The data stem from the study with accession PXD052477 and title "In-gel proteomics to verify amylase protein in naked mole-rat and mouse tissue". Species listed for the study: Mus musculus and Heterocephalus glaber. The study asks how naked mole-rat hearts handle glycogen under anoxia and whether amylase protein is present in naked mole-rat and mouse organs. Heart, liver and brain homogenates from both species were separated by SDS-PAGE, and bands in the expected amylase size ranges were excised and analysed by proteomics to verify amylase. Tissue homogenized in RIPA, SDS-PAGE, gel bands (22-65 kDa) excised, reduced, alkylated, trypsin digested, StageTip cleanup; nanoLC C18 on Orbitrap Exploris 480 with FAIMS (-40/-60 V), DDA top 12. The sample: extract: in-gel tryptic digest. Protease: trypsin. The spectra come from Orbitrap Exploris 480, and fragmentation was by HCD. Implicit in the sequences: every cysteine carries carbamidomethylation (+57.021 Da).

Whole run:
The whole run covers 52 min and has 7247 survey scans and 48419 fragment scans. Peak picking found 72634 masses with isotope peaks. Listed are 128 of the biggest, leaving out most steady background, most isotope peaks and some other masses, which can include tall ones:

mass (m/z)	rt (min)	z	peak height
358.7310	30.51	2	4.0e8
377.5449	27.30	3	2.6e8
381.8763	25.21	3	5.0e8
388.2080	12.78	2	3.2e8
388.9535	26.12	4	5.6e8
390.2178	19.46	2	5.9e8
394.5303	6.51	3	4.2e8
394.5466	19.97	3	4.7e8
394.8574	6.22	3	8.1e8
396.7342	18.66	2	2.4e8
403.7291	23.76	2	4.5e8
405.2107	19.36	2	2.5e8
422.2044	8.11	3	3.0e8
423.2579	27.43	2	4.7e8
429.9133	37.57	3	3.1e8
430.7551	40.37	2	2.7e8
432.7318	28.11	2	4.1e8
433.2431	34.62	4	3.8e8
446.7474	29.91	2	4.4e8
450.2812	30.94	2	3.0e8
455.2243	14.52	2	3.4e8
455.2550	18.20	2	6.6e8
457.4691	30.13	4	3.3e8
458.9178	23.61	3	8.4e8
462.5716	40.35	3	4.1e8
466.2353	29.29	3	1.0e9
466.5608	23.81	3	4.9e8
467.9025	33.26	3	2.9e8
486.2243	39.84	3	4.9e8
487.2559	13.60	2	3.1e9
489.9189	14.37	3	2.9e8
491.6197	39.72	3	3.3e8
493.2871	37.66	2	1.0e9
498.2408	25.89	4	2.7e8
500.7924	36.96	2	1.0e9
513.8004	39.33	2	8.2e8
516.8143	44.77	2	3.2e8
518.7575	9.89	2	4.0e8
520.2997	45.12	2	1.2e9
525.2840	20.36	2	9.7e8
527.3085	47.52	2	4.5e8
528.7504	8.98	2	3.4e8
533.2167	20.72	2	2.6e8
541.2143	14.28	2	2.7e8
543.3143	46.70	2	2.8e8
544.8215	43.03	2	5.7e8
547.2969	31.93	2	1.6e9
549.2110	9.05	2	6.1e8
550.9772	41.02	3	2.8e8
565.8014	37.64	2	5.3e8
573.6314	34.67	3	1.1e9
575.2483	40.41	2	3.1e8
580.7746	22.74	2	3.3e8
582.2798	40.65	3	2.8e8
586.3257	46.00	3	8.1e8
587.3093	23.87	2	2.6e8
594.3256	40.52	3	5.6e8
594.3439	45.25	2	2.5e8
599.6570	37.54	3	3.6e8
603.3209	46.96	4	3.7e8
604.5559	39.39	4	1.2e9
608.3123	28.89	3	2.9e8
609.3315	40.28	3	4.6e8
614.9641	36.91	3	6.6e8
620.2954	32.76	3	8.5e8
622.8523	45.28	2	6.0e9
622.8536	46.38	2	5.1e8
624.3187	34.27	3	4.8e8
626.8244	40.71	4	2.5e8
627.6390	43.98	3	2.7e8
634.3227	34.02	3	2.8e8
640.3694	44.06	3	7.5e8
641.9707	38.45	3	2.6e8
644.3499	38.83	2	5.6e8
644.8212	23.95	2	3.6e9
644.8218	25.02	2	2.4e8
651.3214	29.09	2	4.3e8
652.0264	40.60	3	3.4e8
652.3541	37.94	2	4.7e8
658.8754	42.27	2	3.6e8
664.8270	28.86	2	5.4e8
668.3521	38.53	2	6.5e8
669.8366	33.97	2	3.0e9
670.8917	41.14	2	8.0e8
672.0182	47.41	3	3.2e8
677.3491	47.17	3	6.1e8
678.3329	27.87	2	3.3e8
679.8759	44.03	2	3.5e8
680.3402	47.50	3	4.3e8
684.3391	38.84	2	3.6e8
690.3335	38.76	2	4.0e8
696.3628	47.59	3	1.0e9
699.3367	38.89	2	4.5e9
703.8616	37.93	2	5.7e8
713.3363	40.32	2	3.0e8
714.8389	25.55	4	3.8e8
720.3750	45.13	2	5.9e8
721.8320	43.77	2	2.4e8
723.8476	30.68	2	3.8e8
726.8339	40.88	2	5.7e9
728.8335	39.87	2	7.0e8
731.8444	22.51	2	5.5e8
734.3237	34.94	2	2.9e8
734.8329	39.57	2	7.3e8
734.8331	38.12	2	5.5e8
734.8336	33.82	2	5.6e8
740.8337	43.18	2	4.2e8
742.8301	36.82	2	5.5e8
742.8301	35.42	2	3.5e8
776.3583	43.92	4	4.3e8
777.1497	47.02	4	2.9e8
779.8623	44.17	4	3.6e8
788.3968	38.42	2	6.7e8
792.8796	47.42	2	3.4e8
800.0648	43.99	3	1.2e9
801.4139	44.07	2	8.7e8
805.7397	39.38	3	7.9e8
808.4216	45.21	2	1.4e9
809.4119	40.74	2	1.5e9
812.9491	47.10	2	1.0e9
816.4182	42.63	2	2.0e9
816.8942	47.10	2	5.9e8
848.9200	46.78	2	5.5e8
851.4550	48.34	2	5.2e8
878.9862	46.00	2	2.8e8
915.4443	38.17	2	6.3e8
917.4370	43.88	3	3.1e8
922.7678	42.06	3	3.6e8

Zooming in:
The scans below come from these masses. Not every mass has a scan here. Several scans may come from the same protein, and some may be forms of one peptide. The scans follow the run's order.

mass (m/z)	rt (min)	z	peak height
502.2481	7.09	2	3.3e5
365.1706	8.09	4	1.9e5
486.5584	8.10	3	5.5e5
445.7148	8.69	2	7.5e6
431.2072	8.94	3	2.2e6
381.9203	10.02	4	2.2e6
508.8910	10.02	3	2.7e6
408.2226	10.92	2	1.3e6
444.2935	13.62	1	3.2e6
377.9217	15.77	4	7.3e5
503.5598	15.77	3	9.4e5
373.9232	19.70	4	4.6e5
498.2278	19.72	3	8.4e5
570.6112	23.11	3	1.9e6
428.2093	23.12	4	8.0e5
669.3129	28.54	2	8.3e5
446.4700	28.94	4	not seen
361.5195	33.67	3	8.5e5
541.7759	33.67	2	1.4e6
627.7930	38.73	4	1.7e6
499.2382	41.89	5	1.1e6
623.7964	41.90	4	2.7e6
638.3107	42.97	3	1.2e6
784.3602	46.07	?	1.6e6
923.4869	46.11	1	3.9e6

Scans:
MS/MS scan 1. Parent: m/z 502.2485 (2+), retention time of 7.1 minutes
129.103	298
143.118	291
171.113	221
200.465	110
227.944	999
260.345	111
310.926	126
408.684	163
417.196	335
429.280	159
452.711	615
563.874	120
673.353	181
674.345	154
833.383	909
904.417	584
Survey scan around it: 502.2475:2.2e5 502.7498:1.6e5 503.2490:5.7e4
Likeliest peptide: VACDEKGPK (almost certain)
Protein: Polyadenylate-binding protein 1-like 2 (LOC101709545, G5AZC2, Heterocephalus glaber)
Matched peaks: 429.280: y4, 673.353: y6, 833.383: y7, 417.196: y7++, 904.417: y8, 452.711: y8++, 171.113: b2, 129.103: y1-H2O, 408.684: y7-NH3++, 143.118: a2

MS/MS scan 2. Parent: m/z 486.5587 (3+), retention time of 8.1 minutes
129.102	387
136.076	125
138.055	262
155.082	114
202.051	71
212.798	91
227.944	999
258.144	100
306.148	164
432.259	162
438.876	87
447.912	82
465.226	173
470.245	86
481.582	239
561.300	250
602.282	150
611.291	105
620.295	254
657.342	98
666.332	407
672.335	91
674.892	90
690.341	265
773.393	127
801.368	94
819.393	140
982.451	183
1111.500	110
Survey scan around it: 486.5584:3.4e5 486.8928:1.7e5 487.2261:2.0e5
Likeliest peptide: AM[Oxidation]KEYEEEERK (almost certain)
Protein: Hsp90 co-chaperone Cdc37 (Cdc37, Q61081, Mus musculus)
Matched peaks: 432.259: y3, 561.300: y4, 690.341: y5, 819.393: y6, 982.451: y7, 1111.500: y8, 620.295: y9++, 129.102: y1-H2O, 672.335: y5-H2O, 801.368: y6-H2O, 611.291: y9-H2O++, 155.082: b2-CH4SO, 465.226: precursor-CH4SO+++, 136.076: immonium Y

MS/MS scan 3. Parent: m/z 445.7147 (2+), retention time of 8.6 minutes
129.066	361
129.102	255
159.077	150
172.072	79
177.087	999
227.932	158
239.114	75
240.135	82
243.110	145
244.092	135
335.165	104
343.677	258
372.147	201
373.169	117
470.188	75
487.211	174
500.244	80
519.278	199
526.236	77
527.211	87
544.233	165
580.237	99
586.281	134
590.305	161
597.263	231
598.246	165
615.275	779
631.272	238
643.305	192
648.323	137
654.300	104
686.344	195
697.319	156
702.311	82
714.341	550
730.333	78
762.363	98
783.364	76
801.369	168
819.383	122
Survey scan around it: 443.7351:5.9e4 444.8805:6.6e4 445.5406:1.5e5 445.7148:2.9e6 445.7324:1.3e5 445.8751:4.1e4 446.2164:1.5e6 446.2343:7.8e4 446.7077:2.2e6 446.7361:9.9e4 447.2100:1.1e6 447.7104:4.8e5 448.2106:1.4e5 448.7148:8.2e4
Likeliest peptide: AGNEKDVSA (almost certain)
Protein: Hsp90 co-chaperone Cdc37 (Cdc37, Q61081, Mus musculus)
Matched peaks: 177.087: y2, 519.278: y5, 648.323: y6, 762.363: y7, 819.383: y8, 129.066: b2, 243.110: b3, 372.147: b4, 500.244: b5, 615.275: b6, 714.341: b7, 801.369: b8, 159.077: y2-H2O, 373.169: y4-H2O, 597.263: b6-H2O, 598.246: b6-NH3, 697.319: b7-NH3, 783.364: b8-H2O, 686.344: a7, 172.072: int(GN), 244.092: int(NE), 487.211: int(NEKD)

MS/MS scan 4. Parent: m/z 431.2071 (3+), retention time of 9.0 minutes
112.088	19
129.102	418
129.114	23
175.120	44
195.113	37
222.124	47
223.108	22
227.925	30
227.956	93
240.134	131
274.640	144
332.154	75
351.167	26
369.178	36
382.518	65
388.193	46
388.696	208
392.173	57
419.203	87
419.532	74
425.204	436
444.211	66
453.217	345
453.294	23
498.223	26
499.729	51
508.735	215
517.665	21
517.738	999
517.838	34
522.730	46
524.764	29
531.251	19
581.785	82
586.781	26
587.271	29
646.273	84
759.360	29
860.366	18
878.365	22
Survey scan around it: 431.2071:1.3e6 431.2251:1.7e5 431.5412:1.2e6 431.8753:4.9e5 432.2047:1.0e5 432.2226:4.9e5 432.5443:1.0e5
Likeliest peptide: EKEELDRGCR (almost certain)
Protein: Hsp90 co-chaperone Cdc37 (Cdc37, Q61081, Mus musculus)
Matched peaks: 175.120: y1, 392.173: y3, 274.640: y4++, 332.154: y5++, 388.696: y6++, 453.217: y7++, 517.738: y8++, 581.785: y9++, 388.193: y9+++, 531.251: y4-NH3, 646.273: y5-NH3, 759.360: y6-NH3, 444.211: y7-H2O++, 508.735: y8-H2O++, 240.134: b2-H2O, 369.178: b3-H2O, 498.223: b4-H2O, 425.204: precursor-H2O+++, 112.088: immonium R-NH3, 129.114: immonium R

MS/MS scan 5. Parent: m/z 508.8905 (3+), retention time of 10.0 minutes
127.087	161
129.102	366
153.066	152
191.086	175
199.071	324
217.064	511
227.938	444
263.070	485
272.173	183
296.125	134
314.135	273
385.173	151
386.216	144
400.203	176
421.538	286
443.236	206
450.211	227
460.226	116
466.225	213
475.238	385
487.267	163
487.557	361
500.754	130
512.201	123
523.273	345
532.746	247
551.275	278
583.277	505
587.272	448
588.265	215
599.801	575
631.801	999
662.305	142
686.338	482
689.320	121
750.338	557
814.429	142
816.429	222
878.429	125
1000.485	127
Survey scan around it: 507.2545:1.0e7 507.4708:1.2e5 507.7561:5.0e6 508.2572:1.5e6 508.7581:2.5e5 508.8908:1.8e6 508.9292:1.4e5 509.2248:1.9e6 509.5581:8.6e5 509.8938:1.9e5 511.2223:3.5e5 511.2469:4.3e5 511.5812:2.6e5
Likeliest peptide: M[Oxidation]DPTDAKYHM[Oxidation]QR (almost certain)
Protein: Hsp90 co-chaperone Cdc37 (Cdc37, Q61081, Mus musculus)
Matched peaks: 450.211: y3, 587.272: y4, 750.338: y5, 878.429: y6, 475.238: y7++, 532.746: y8++, 583.277: y9++, 631.801: y10++, 421.538: y10+++, 689.320: y11++, 263.070: b2, 386.216: y3-CH4SO, 523.273: y4-CH4SO, 686.338: y5-CH4SO, 814.429: y6-CH4SO, 443.236: y7-CH4SO++, 500.754: y8-CH4SO++, 551.275: y9-CH4SO++, 599.801: y10-CH4SO++, 199.071: b2-CH4SO, 296.125: b3-CH4SO, 512.201: b5-CH4SO, 487.557: precursor-CH4SO+++, 314.135: int(DPT), 385.173: int(PTDA)

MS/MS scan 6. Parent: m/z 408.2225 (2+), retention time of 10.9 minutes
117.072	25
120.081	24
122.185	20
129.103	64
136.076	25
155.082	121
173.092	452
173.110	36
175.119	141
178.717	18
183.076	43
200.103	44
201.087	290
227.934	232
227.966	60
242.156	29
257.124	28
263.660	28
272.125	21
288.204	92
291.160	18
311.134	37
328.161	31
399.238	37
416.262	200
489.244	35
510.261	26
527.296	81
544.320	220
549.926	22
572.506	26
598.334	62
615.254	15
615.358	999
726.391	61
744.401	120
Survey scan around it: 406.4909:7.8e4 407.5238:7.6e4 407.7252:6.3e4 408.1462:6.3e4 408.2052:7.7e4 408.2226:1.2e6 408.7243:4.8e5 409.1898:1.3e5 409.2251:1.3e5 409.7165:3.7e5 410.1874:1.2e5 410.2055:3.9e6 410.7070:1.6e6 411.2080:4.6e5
Likeliest peptide: AEAQQLR (almost certain)
Protein: Hsp90 co-chaperone Cdc37 (Cdc37, Q61081, Mus musculus)
Matched peaks: 175.119: y1, 288.204: y2, 416.262: y3, 544.320: y4, 615.358: y5, 744.401: y6, 201.087: b2, 272.125: b3, 399.238: y3-NH3, 527.296: y4-NH3, 598.334: y5-NH3, 726.391: y6-H2O, 183.076: b2-H2O, 173.092: a2, 200.103: int(AQ), 257.124: int(QQ), 328.161: int(AQQ)

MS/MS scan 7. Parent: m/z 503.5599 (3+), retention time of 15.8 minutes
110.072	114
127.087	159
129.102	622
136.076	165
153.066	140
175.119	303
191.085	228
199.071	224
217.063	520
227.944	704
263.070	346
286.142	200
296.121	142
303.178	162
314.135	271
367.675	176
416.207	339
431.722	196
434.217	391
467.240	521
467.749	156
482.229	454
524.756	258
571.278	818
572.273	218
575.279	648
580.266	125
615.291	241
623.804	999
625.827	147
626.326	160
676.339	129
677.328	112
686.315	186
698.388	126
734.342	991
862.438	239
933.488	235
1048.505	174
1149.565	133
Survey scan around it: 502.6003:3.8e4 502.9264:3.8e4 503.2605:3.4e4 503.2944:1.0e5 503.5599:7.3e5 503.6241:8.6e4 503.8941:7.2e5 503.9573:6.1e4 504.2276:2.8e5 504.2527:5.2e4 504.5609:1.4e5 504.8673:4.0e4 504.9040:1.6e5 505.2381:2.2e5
Relative to scan 5, this peptide measures about 15.99 Da lighter. Shared peaks include scan 5's b2. Shifted by that mass, divided by the ion's charge: that scan's y3 to 434.217, y4 to 571.278, y5 to 734.342, y6 to 862.438, y7++ to 467.240.
Likeliest peptide: M[Oxidation]DPTDAKYHMQR (almost certain)
Protein: Hsp90 co-chaperone Cdc37 (Cdc37, Q61081, Mus musculus)
Matched peaks: 175.119: y1, 303.178: y2, 434.217: y3, 571.278: y4, 286.142: y4++, 734.342: y5, 367.675: y5++, 862.438: y6, 431.722: y6++, 467.240: y7++, 1048.505: y8, 524.756: y8++, 575.279: y9++, 623.804: y10++, 263.070: b2, 416.207: y3-H2O, 615.291: y10-NH3++, 199.071: b2-CH4SO, 482.229: precursor-CH4SO+++, 314.135: int(DPT), 110.072: immonium H, 136.076: immonium Y

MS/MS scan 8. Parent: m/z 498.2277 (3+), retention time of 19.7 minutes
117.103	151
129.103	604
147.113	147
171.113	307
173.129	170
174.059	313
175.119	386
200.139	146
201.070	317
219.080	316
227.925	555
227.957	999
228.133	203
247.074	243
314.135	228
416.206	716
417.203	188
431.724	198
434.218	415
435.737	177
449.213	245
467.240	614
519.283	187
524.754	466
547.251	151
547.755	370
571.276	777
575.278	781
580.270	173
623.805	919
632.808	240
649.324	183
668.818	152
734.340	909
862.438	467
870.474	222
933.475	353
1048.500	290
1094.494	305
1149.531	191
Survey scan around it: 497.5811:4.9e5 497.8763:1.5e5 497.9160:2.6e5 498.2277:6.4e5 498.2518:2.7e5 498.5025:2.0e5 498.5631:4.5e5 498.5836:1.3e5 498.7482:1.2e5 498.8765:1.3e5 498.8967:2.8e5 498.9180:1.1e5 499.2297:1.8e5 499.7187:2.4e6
Compared with scan 7, the neutral mass is about 16.00 Da lighter. The peaks in common include scan 7's y5, y6, y6++, y7++, y8, y8++, y9++ and y10++. Shifted by that mass: that scan's b2 to 247.074.
Likeliest peptide: MDPTDAKYHMQR (almost certain)
Protein: Hsp90 co-chaperone Cdc37 (Cdc37, Q61081, Mus musculus)
Matched peaks: 175.119: y1, 434.218: y3, 571.276: y4, 734.340: y5, 862.438: y6, 431.724: y6++, 933.475: y7, 467.240: y7++, 1048.500: y8, 524.754: y8++, 575.278: y9++, 623.805: y10++, 247.074: b2, 416.206: y3-H2O, 219.080: a2, 200.139: int(AK), 314.135: int(DPT)

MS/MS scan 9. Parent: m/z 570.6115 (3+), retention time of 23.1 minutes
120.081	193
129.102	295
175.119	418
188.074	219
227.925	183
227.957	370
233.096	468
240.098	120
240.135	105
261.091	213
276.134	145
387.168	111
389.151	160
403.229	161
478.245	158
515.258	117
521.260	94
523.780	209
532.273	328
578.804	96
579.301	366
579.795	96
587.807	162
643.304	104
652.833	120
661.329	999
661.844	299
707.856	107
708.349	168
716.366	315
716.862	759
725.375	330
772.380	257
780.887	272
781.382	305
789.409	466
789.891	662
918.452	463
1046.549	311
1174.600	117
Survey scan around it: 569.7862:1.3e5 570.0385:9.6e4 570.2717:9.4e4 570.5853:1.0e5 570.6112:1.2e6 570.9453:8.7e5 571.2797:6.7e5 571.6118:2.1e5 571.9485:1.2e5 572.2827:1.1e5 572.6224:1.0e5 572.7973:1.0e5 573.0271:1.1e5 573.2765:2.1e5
Likeliest peptide: MEQFQKEKEELDR (almost certain)
Protein: Hsp90 co-chaperone Cdc37 (Cdc37, Q61081, Mus musculus)
Matched peaks: 175.119: y1, 403.229: y3, 532.273: y4, 789.409: y6, 918.452: y7, 1046.549: y8, 523.780: y8++, 1174.600: y9, 587.807: y9++, 725.375: y11++, 789.891: y12++, 261.091: b2, 389.151: b3, 643.304: y5-H2O, 772.380: y6-NH3, 515.258: y8-NH3++, 578.804: y9-H2O++, 579.301: y9-NH3++, 652.833: y10-NH3++, 716.366: y11-H2O++, 716.862: y11-NH3++, 780.887: y12-H2O++, 781.382: y12-NH3++, 233.096: a2, 276.134: int(QF), 120.081: immonium F

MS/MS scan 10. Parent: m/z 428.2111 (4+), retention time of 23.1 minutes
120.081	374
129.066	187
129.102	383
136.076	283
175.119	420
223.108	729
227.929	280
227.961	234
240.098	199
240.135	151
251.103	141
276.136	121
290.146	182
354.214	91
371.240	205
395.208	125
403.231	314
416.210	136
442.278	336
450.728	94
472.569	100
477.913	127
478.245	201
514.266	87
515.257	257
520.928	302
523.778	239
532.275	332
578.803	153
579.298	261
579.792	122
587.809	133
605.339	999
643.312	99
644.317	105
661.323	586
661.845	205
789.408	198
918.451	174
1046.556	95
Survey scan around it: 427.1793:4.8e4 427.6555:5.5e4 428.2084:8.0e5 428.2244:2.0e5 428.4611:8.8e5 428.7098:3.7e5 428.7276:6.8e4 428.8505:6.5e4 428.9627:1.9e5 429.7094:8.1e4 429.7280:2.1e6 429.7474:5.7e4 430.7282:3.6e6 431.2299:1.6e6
The same neutral mass as scan 9, in a different charge state and at about the same time. The peaks in common include scan 9's y1, y3, y4, y6, y7, y8, y8++ and y9++.
Likeliest peptide: MEQFQKEKEELDR (almost certain)
Protein: Hsp90 co-chaperone Cdc37 (Cdc37, Q61081, Mus musculus)
Matched peaks: 175.119: y1, 290.146: y2, 403.231: y3, 532.275: y4, 661.323: y5, 789.408: y6, 395.208: y6++, 918.451: y7, 1046.556: y8, 523.778: y8++, 587.809: y9++, 514.266: y4-H2O, 643.312: y5-H2O, 450.728: y7-H2O++, 515.257: y8-NH3++, 578.803: y9-H2O++, 579.298: y9-NH3++, 276.136: int(QF), 120.081: immonium F

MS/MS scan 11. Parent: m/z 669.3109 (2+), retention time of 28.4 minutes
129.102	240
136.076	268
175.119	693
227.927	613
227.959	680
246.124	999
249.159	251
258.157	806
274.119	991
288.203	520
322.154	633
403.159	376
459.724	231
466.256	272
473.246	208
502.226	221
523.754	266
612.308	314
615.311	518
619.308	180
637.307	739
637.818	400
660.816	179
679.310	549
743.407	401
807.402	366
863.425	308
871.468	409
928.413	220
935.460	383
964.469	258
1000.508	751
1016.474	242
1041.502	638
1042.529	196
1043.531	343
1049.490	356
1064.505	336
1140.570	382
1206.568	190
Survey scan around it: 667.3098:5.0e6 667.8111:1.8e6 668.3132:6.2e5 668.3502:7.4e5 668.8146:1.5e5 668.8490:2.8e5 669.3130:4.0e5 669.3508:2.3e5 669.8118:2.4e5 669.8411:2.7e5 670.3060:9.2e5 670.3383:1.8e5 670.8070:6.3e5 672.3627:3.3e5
Likeliest peptide: SWEQKLEDM[Oxidation]R (almost certain)
Protein: Hsp90 co-chaperone Cdc37 (Cdc37, Q61081, Mus musculus)
Matched peaks: 175.119: y1, 322.154: y2, 679.310: y5, 807.402: y6, 935.460: y7, 1064.505: y8, 274.119: b2, 403.159: b3, 1016.474: b8, 258.157: y2-CH4SO, 502.226: y4-CH4SO, 615.311: y5-CH4SO, 743.407: y6-CH4SO, 871.468: y7-CH4SO, 459.724: y7-NH3++, 1000.508: y8-CH4SO, 523.754: y8-H2O++, 246.124: a2

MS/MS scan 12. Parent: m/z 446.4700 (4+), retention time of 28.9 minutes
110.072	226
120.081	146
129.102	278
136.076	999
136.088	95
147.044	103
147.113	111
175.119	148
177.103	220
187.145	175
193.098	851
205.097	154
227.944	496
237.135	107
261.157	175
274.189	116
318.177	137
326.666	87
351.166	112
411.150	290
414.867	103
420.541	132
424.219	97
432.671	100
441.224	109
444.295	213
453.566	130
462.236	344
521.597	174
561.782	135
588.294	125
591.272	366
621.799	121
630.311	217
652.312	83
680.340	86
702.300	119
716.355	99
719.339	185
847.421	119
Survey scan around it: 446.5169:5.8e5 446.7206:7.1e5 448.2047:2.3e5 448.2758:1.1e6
Likeliest peptide: GYGFVHFQKQESAER (almost certain)
Protein: Polyadenylate-binding protein 1-like 2 (LOC101709545, G5AZC2, Heterocephalus glaber)
Matched peaks: 175.119: y1, 462.236: y4, 591.272: y5, 719.339: y6, 847.421: y7, 424.219: y7++, 561.782: y9++, 630.311: y10++, 420.541: y10+++, 453.566: y11+++, 521.597: y13+++, 441.224: b11+++, 702.300: y6-NH3, 351.166: y6-H2O++, 621.799: y10-NH3++, 588.294: b10-NH3++, 652.312: b11-H2O++, 193.098: a2, 177.103: int(GF-CO), 205.097: int(GF), 237.135: int(VH), 110.072: immonium H, 120.081: immonium F, 136.076: immonium Y

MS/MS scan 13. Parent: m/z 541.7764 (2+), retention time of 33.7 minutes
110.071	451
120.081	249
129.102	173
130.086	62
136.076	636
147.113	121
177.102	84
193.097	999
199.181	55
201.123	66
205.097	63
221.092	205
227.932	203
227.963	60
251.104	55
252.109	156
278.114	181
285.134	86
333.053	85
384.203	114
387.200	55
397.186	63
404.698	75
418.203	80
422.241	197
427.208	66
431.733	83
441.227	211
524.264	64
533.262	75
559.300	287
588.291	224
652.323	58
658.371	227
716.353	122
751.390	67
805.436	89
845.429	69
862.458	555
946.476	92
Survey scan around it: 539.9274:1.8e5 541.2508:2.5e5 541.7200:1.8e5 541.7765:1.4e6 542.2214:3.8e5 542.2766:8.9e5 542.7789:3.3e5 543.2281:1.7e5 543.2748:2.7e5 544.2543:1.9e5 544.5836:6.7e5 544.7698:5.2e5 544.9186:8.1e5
Likeliest peptide: GYGFVHFQK (almost certain)
Protein: Polyadenylate-binding protein 1-like 2 (LOC101709545, G5AZC2, Heterocephalus glaber)
Matched peaks: 147.113: y1, 422.241: y3, 559.300: y4, 658.371: y5, 805.436: y6, 862.458: y7, 431.733: y7++, 221.092: b2, 278.114: b3, 404.698: b7++, 129.102: y1-H2O, 130.086: y1-NH3, 845.429: y7-NH3, 193.097: a2, 533.262: precursor-NH3++, 177.102: int(GF-CO), 205.097: int(GF), 285.134: int(HF), 384.203: int(FVH), 441.227: int(GFVH), 110.071: immonium H, 120.081: immonium F, 136.076: immonium Y

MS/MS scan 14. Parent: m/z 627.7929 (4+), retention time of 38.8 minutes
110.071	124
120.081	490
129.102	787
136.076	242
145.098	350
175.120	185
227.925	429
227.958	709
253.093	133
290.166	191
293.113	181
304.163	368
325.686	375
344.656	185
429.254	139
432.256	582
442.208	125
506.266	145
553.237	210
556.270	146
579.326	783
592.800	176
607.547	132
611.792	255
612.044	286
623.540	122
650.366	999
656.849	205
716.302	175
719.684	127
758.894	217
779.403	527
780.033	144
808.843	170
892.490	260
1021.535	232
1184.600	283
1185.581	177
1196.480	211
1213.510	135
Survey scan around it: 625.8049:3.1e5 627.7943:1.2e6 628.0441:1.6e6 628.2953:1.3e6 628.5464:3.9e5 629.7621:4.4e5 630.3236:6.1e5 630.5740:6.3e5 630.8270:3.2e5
Likeliest peptide: TADHQYM[Oxidation]EGFKYELEAFKER (almost certain)
Protein: Hsp90 co-chaperone Cdc37 (Cdc37, Q61081, Mus musculus)
Matched peaks: 175.120: y1, 304.163: y2, 432.256: y3, 579.326: y4, 290.166: y4++, 650.366: y5, 325.686: y5++, 779.403: y6, 892.490: y7, 1021.535: y8, 1184.600: y9, 592.800: y9++, 656.849: y10++, 758.894: y12++, 506.266: y12+++, 553.237: b5, 716.302: b6, 1196.480: b10, 808.843: b13++, 145.098: a2, 611.792: precursor-CH4SO++++, 623.540: precursor-NH3++++, 253.093: int(DH), 293.113: int(YE), 110.071: immonium H, 120.081: immonium F, 136.076: immonium Y, 612.044: precursor-CH4SO++++ iso1

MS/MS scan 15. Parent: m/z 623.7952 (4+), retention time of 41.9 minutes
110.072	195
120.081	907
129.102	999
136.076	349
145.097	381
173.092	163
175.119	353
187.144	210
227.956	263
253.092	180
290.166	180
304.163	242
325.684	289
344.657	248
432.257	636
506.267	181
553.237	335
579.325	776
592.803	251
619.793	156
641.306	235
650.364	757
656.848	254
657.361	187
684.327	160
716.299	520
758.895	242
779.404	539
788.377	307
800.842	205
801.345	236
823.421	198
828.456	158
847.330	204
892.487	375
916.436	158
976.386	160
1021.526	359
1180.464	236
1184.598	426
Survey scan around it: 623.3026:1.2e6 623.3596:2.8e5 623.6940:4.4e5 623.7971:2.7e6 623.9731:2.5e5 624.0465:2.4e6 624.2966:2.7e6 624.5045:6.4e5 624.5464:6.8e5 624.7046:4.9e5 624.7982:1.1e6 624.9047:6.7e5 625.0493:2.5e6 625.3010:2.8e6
Compared with scan 14, the neutral mass is about 15.99 Da lighter. The peaks in common include that scan's y6, y7, y8, y9, y9++, y10++, y12++ and y12+++. Shifted by that mass, divided by the ion's charge: that scan's b10 to 1180.464, b13++ to 800.842.
Likeliest peptide: TADHQYMEGFKYELEAFKER (almost certain)
Protein: Hsp90 co-chaperone Cdc37 (Cdc37, Q61081, Mus musculus)
Matched peaks: 175.119: y1, 304.163: y2, 432.257: y3, 579.325: y4, 290.166: y4++, 650.364: y5, 325.684: y5++, 779.404: y6, 892.487: y7, 1021.526: y8, 1184.598: y9, 592.803: y9++, 656.848: y10++, 758.895: y12++, 506.267: y12+++, 823.421: y13++, 173.092: b2, 553.237: b5, 716.299: b6, 976.386: b8, 1180.464: b10, 800.842: b13++, 145.097: a2, 253.092: int(DH), 110.072: immonium H, 120.081: immonium F, 136.076: immonium Y, 801.345: b13++ iso1

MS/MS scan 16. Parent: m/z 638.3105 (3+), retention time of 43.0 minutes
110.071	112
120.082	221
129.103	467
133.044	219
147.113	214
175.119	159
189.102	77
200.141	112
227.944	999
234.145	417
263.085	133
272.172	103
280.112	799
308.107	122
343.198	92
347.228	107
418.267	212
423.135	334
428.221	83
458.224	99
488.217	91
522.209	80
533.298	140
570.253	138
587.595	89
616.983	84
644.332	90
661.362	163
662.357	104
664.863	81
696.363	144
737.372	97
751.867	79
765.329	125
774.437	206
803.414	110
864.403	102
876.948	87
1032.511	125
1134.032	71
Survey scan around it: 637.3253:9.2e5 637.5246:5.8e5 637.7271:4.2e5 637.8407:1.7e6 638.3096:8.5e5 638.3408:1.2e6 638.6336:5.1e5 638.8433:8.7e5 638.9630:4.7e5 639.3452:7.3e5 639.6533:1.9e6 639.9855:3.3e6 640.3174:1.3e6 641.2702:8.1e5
Likeliest peptide: CFDVKDVQM[Oxidation]LQDAISK (almost certain)
Protein: Hsp90 co-chaperone Cdc37 (Cdc37, Q61081, Mus musculus)
Matched peaks: 147.113: y1, 234.145: y2, 347.228: y3, 418.267: y4, 533.298: y5, 661.362: y6, 774.437: y7, 696.363: y12++, 803.414: y14++, 876.948: y15++, 308.107: b2, 423.135: b3, 522.209: b4, 765.329: b6, 864.403: b7, 570.253: b9++, 129.103: y1-H2O, 644.332: y6-NH3, 1032.511: y9-NH3, 737.372: y13-NH3++, 488.217: b8-NH3++, 133.044: a1, 280.112: a2, 616.983: precursor-CH4SO+++, 343.198: int(DVK), 458.224: int(DVKD), 120.082: immonium F

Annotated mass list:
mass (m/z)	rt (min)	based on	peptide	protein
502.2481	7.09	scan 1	VACDEKGPK	Polyadenylate-binding protein 1-like 2 (G5AZC2)
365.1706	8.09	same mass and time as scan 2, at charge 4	AM[Oxidation]KEYEEEERK	Cdc37
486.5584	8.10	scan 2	AM[Oxidation]KEYEEEERK	Cdc37
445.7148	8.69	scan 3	AGNEKDVSA	Cdc37
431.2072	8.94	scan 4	EKEELDRGCR	Cdc37
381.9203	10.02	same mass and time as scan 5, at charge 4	M[Oxidation]DPTDAKYHM[Oxidation]QR	Cdc37
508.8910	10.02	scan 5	M[Oxidation]DPTDAKYHM[Oxidation]QR	Cdc37
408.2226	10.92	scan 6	AEAQQLR	Cdc37
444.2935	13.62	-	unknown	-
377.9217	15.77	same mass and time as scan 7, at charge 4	M[Oxidation]DPTDAKYHMQR	Cdc37
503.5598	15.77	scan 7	M[Oxidation]DPTDAKYHMQR	Cdc37
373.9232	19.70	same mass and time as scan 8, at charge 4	MDPTDAKYHMQR	Cdc37
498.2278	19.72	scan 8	MDPTDAKYHMQR	Cdc37
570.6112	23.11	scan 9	MEQFQKEKEELDR	Cdc37
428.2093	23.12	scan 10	MEQFQKEKEELDR	Cdc37
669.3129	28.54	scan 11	SWEQKLEDM[Oxidation]R	Cdc37
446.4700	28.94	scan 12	GYGFVHFQKQESAER	Polyadenylate-binding protein 1-like 2 (G5AZC2)
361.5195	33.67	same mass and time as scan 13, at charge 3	GYGFVHFQK	Polyadenylate-binding protein 1-like 2 (G5AZC2)
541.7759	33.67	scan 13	GYGFVHFQK	Polyadenylate-binding protein 1-like 2 (G5AZC2)
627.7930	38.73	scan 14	TADHQYM[Oxidation]EGFKYELEAFKER	Cdc37
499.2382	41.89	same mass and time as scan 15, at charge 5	TADHQYMEGFKYELEAFKER	Cdc37
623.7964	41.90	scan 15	TADHQYMEGFKYELEAFKER	Cdc37
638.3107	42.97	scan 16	CFDVKDVQM[Oxidation]LQDAISK	Cdc37
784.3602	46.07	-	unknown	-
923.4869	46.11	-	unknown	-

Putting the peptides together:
- Scans 1, 12 and 13: 3 peptides of Polyadenylate-binding protein 1-like 2 (LOC101709545, G5AZC2, Heterocephalus glaber). These scans cover residues 121-144 of its 200 residues.
- Scans 2, 3, 4, 5, 6, 7, 8, 9, 10, 11, 14, 15 and 16: 9 peptides of Hsp90 co-chaperone Cdc37 (Cdc37, Q61081, Mus musculus). These scans cover residues 40-55, 87-93, 98-107, 244-263, 275-285, 309-336 and 371-379 of its 379 residues.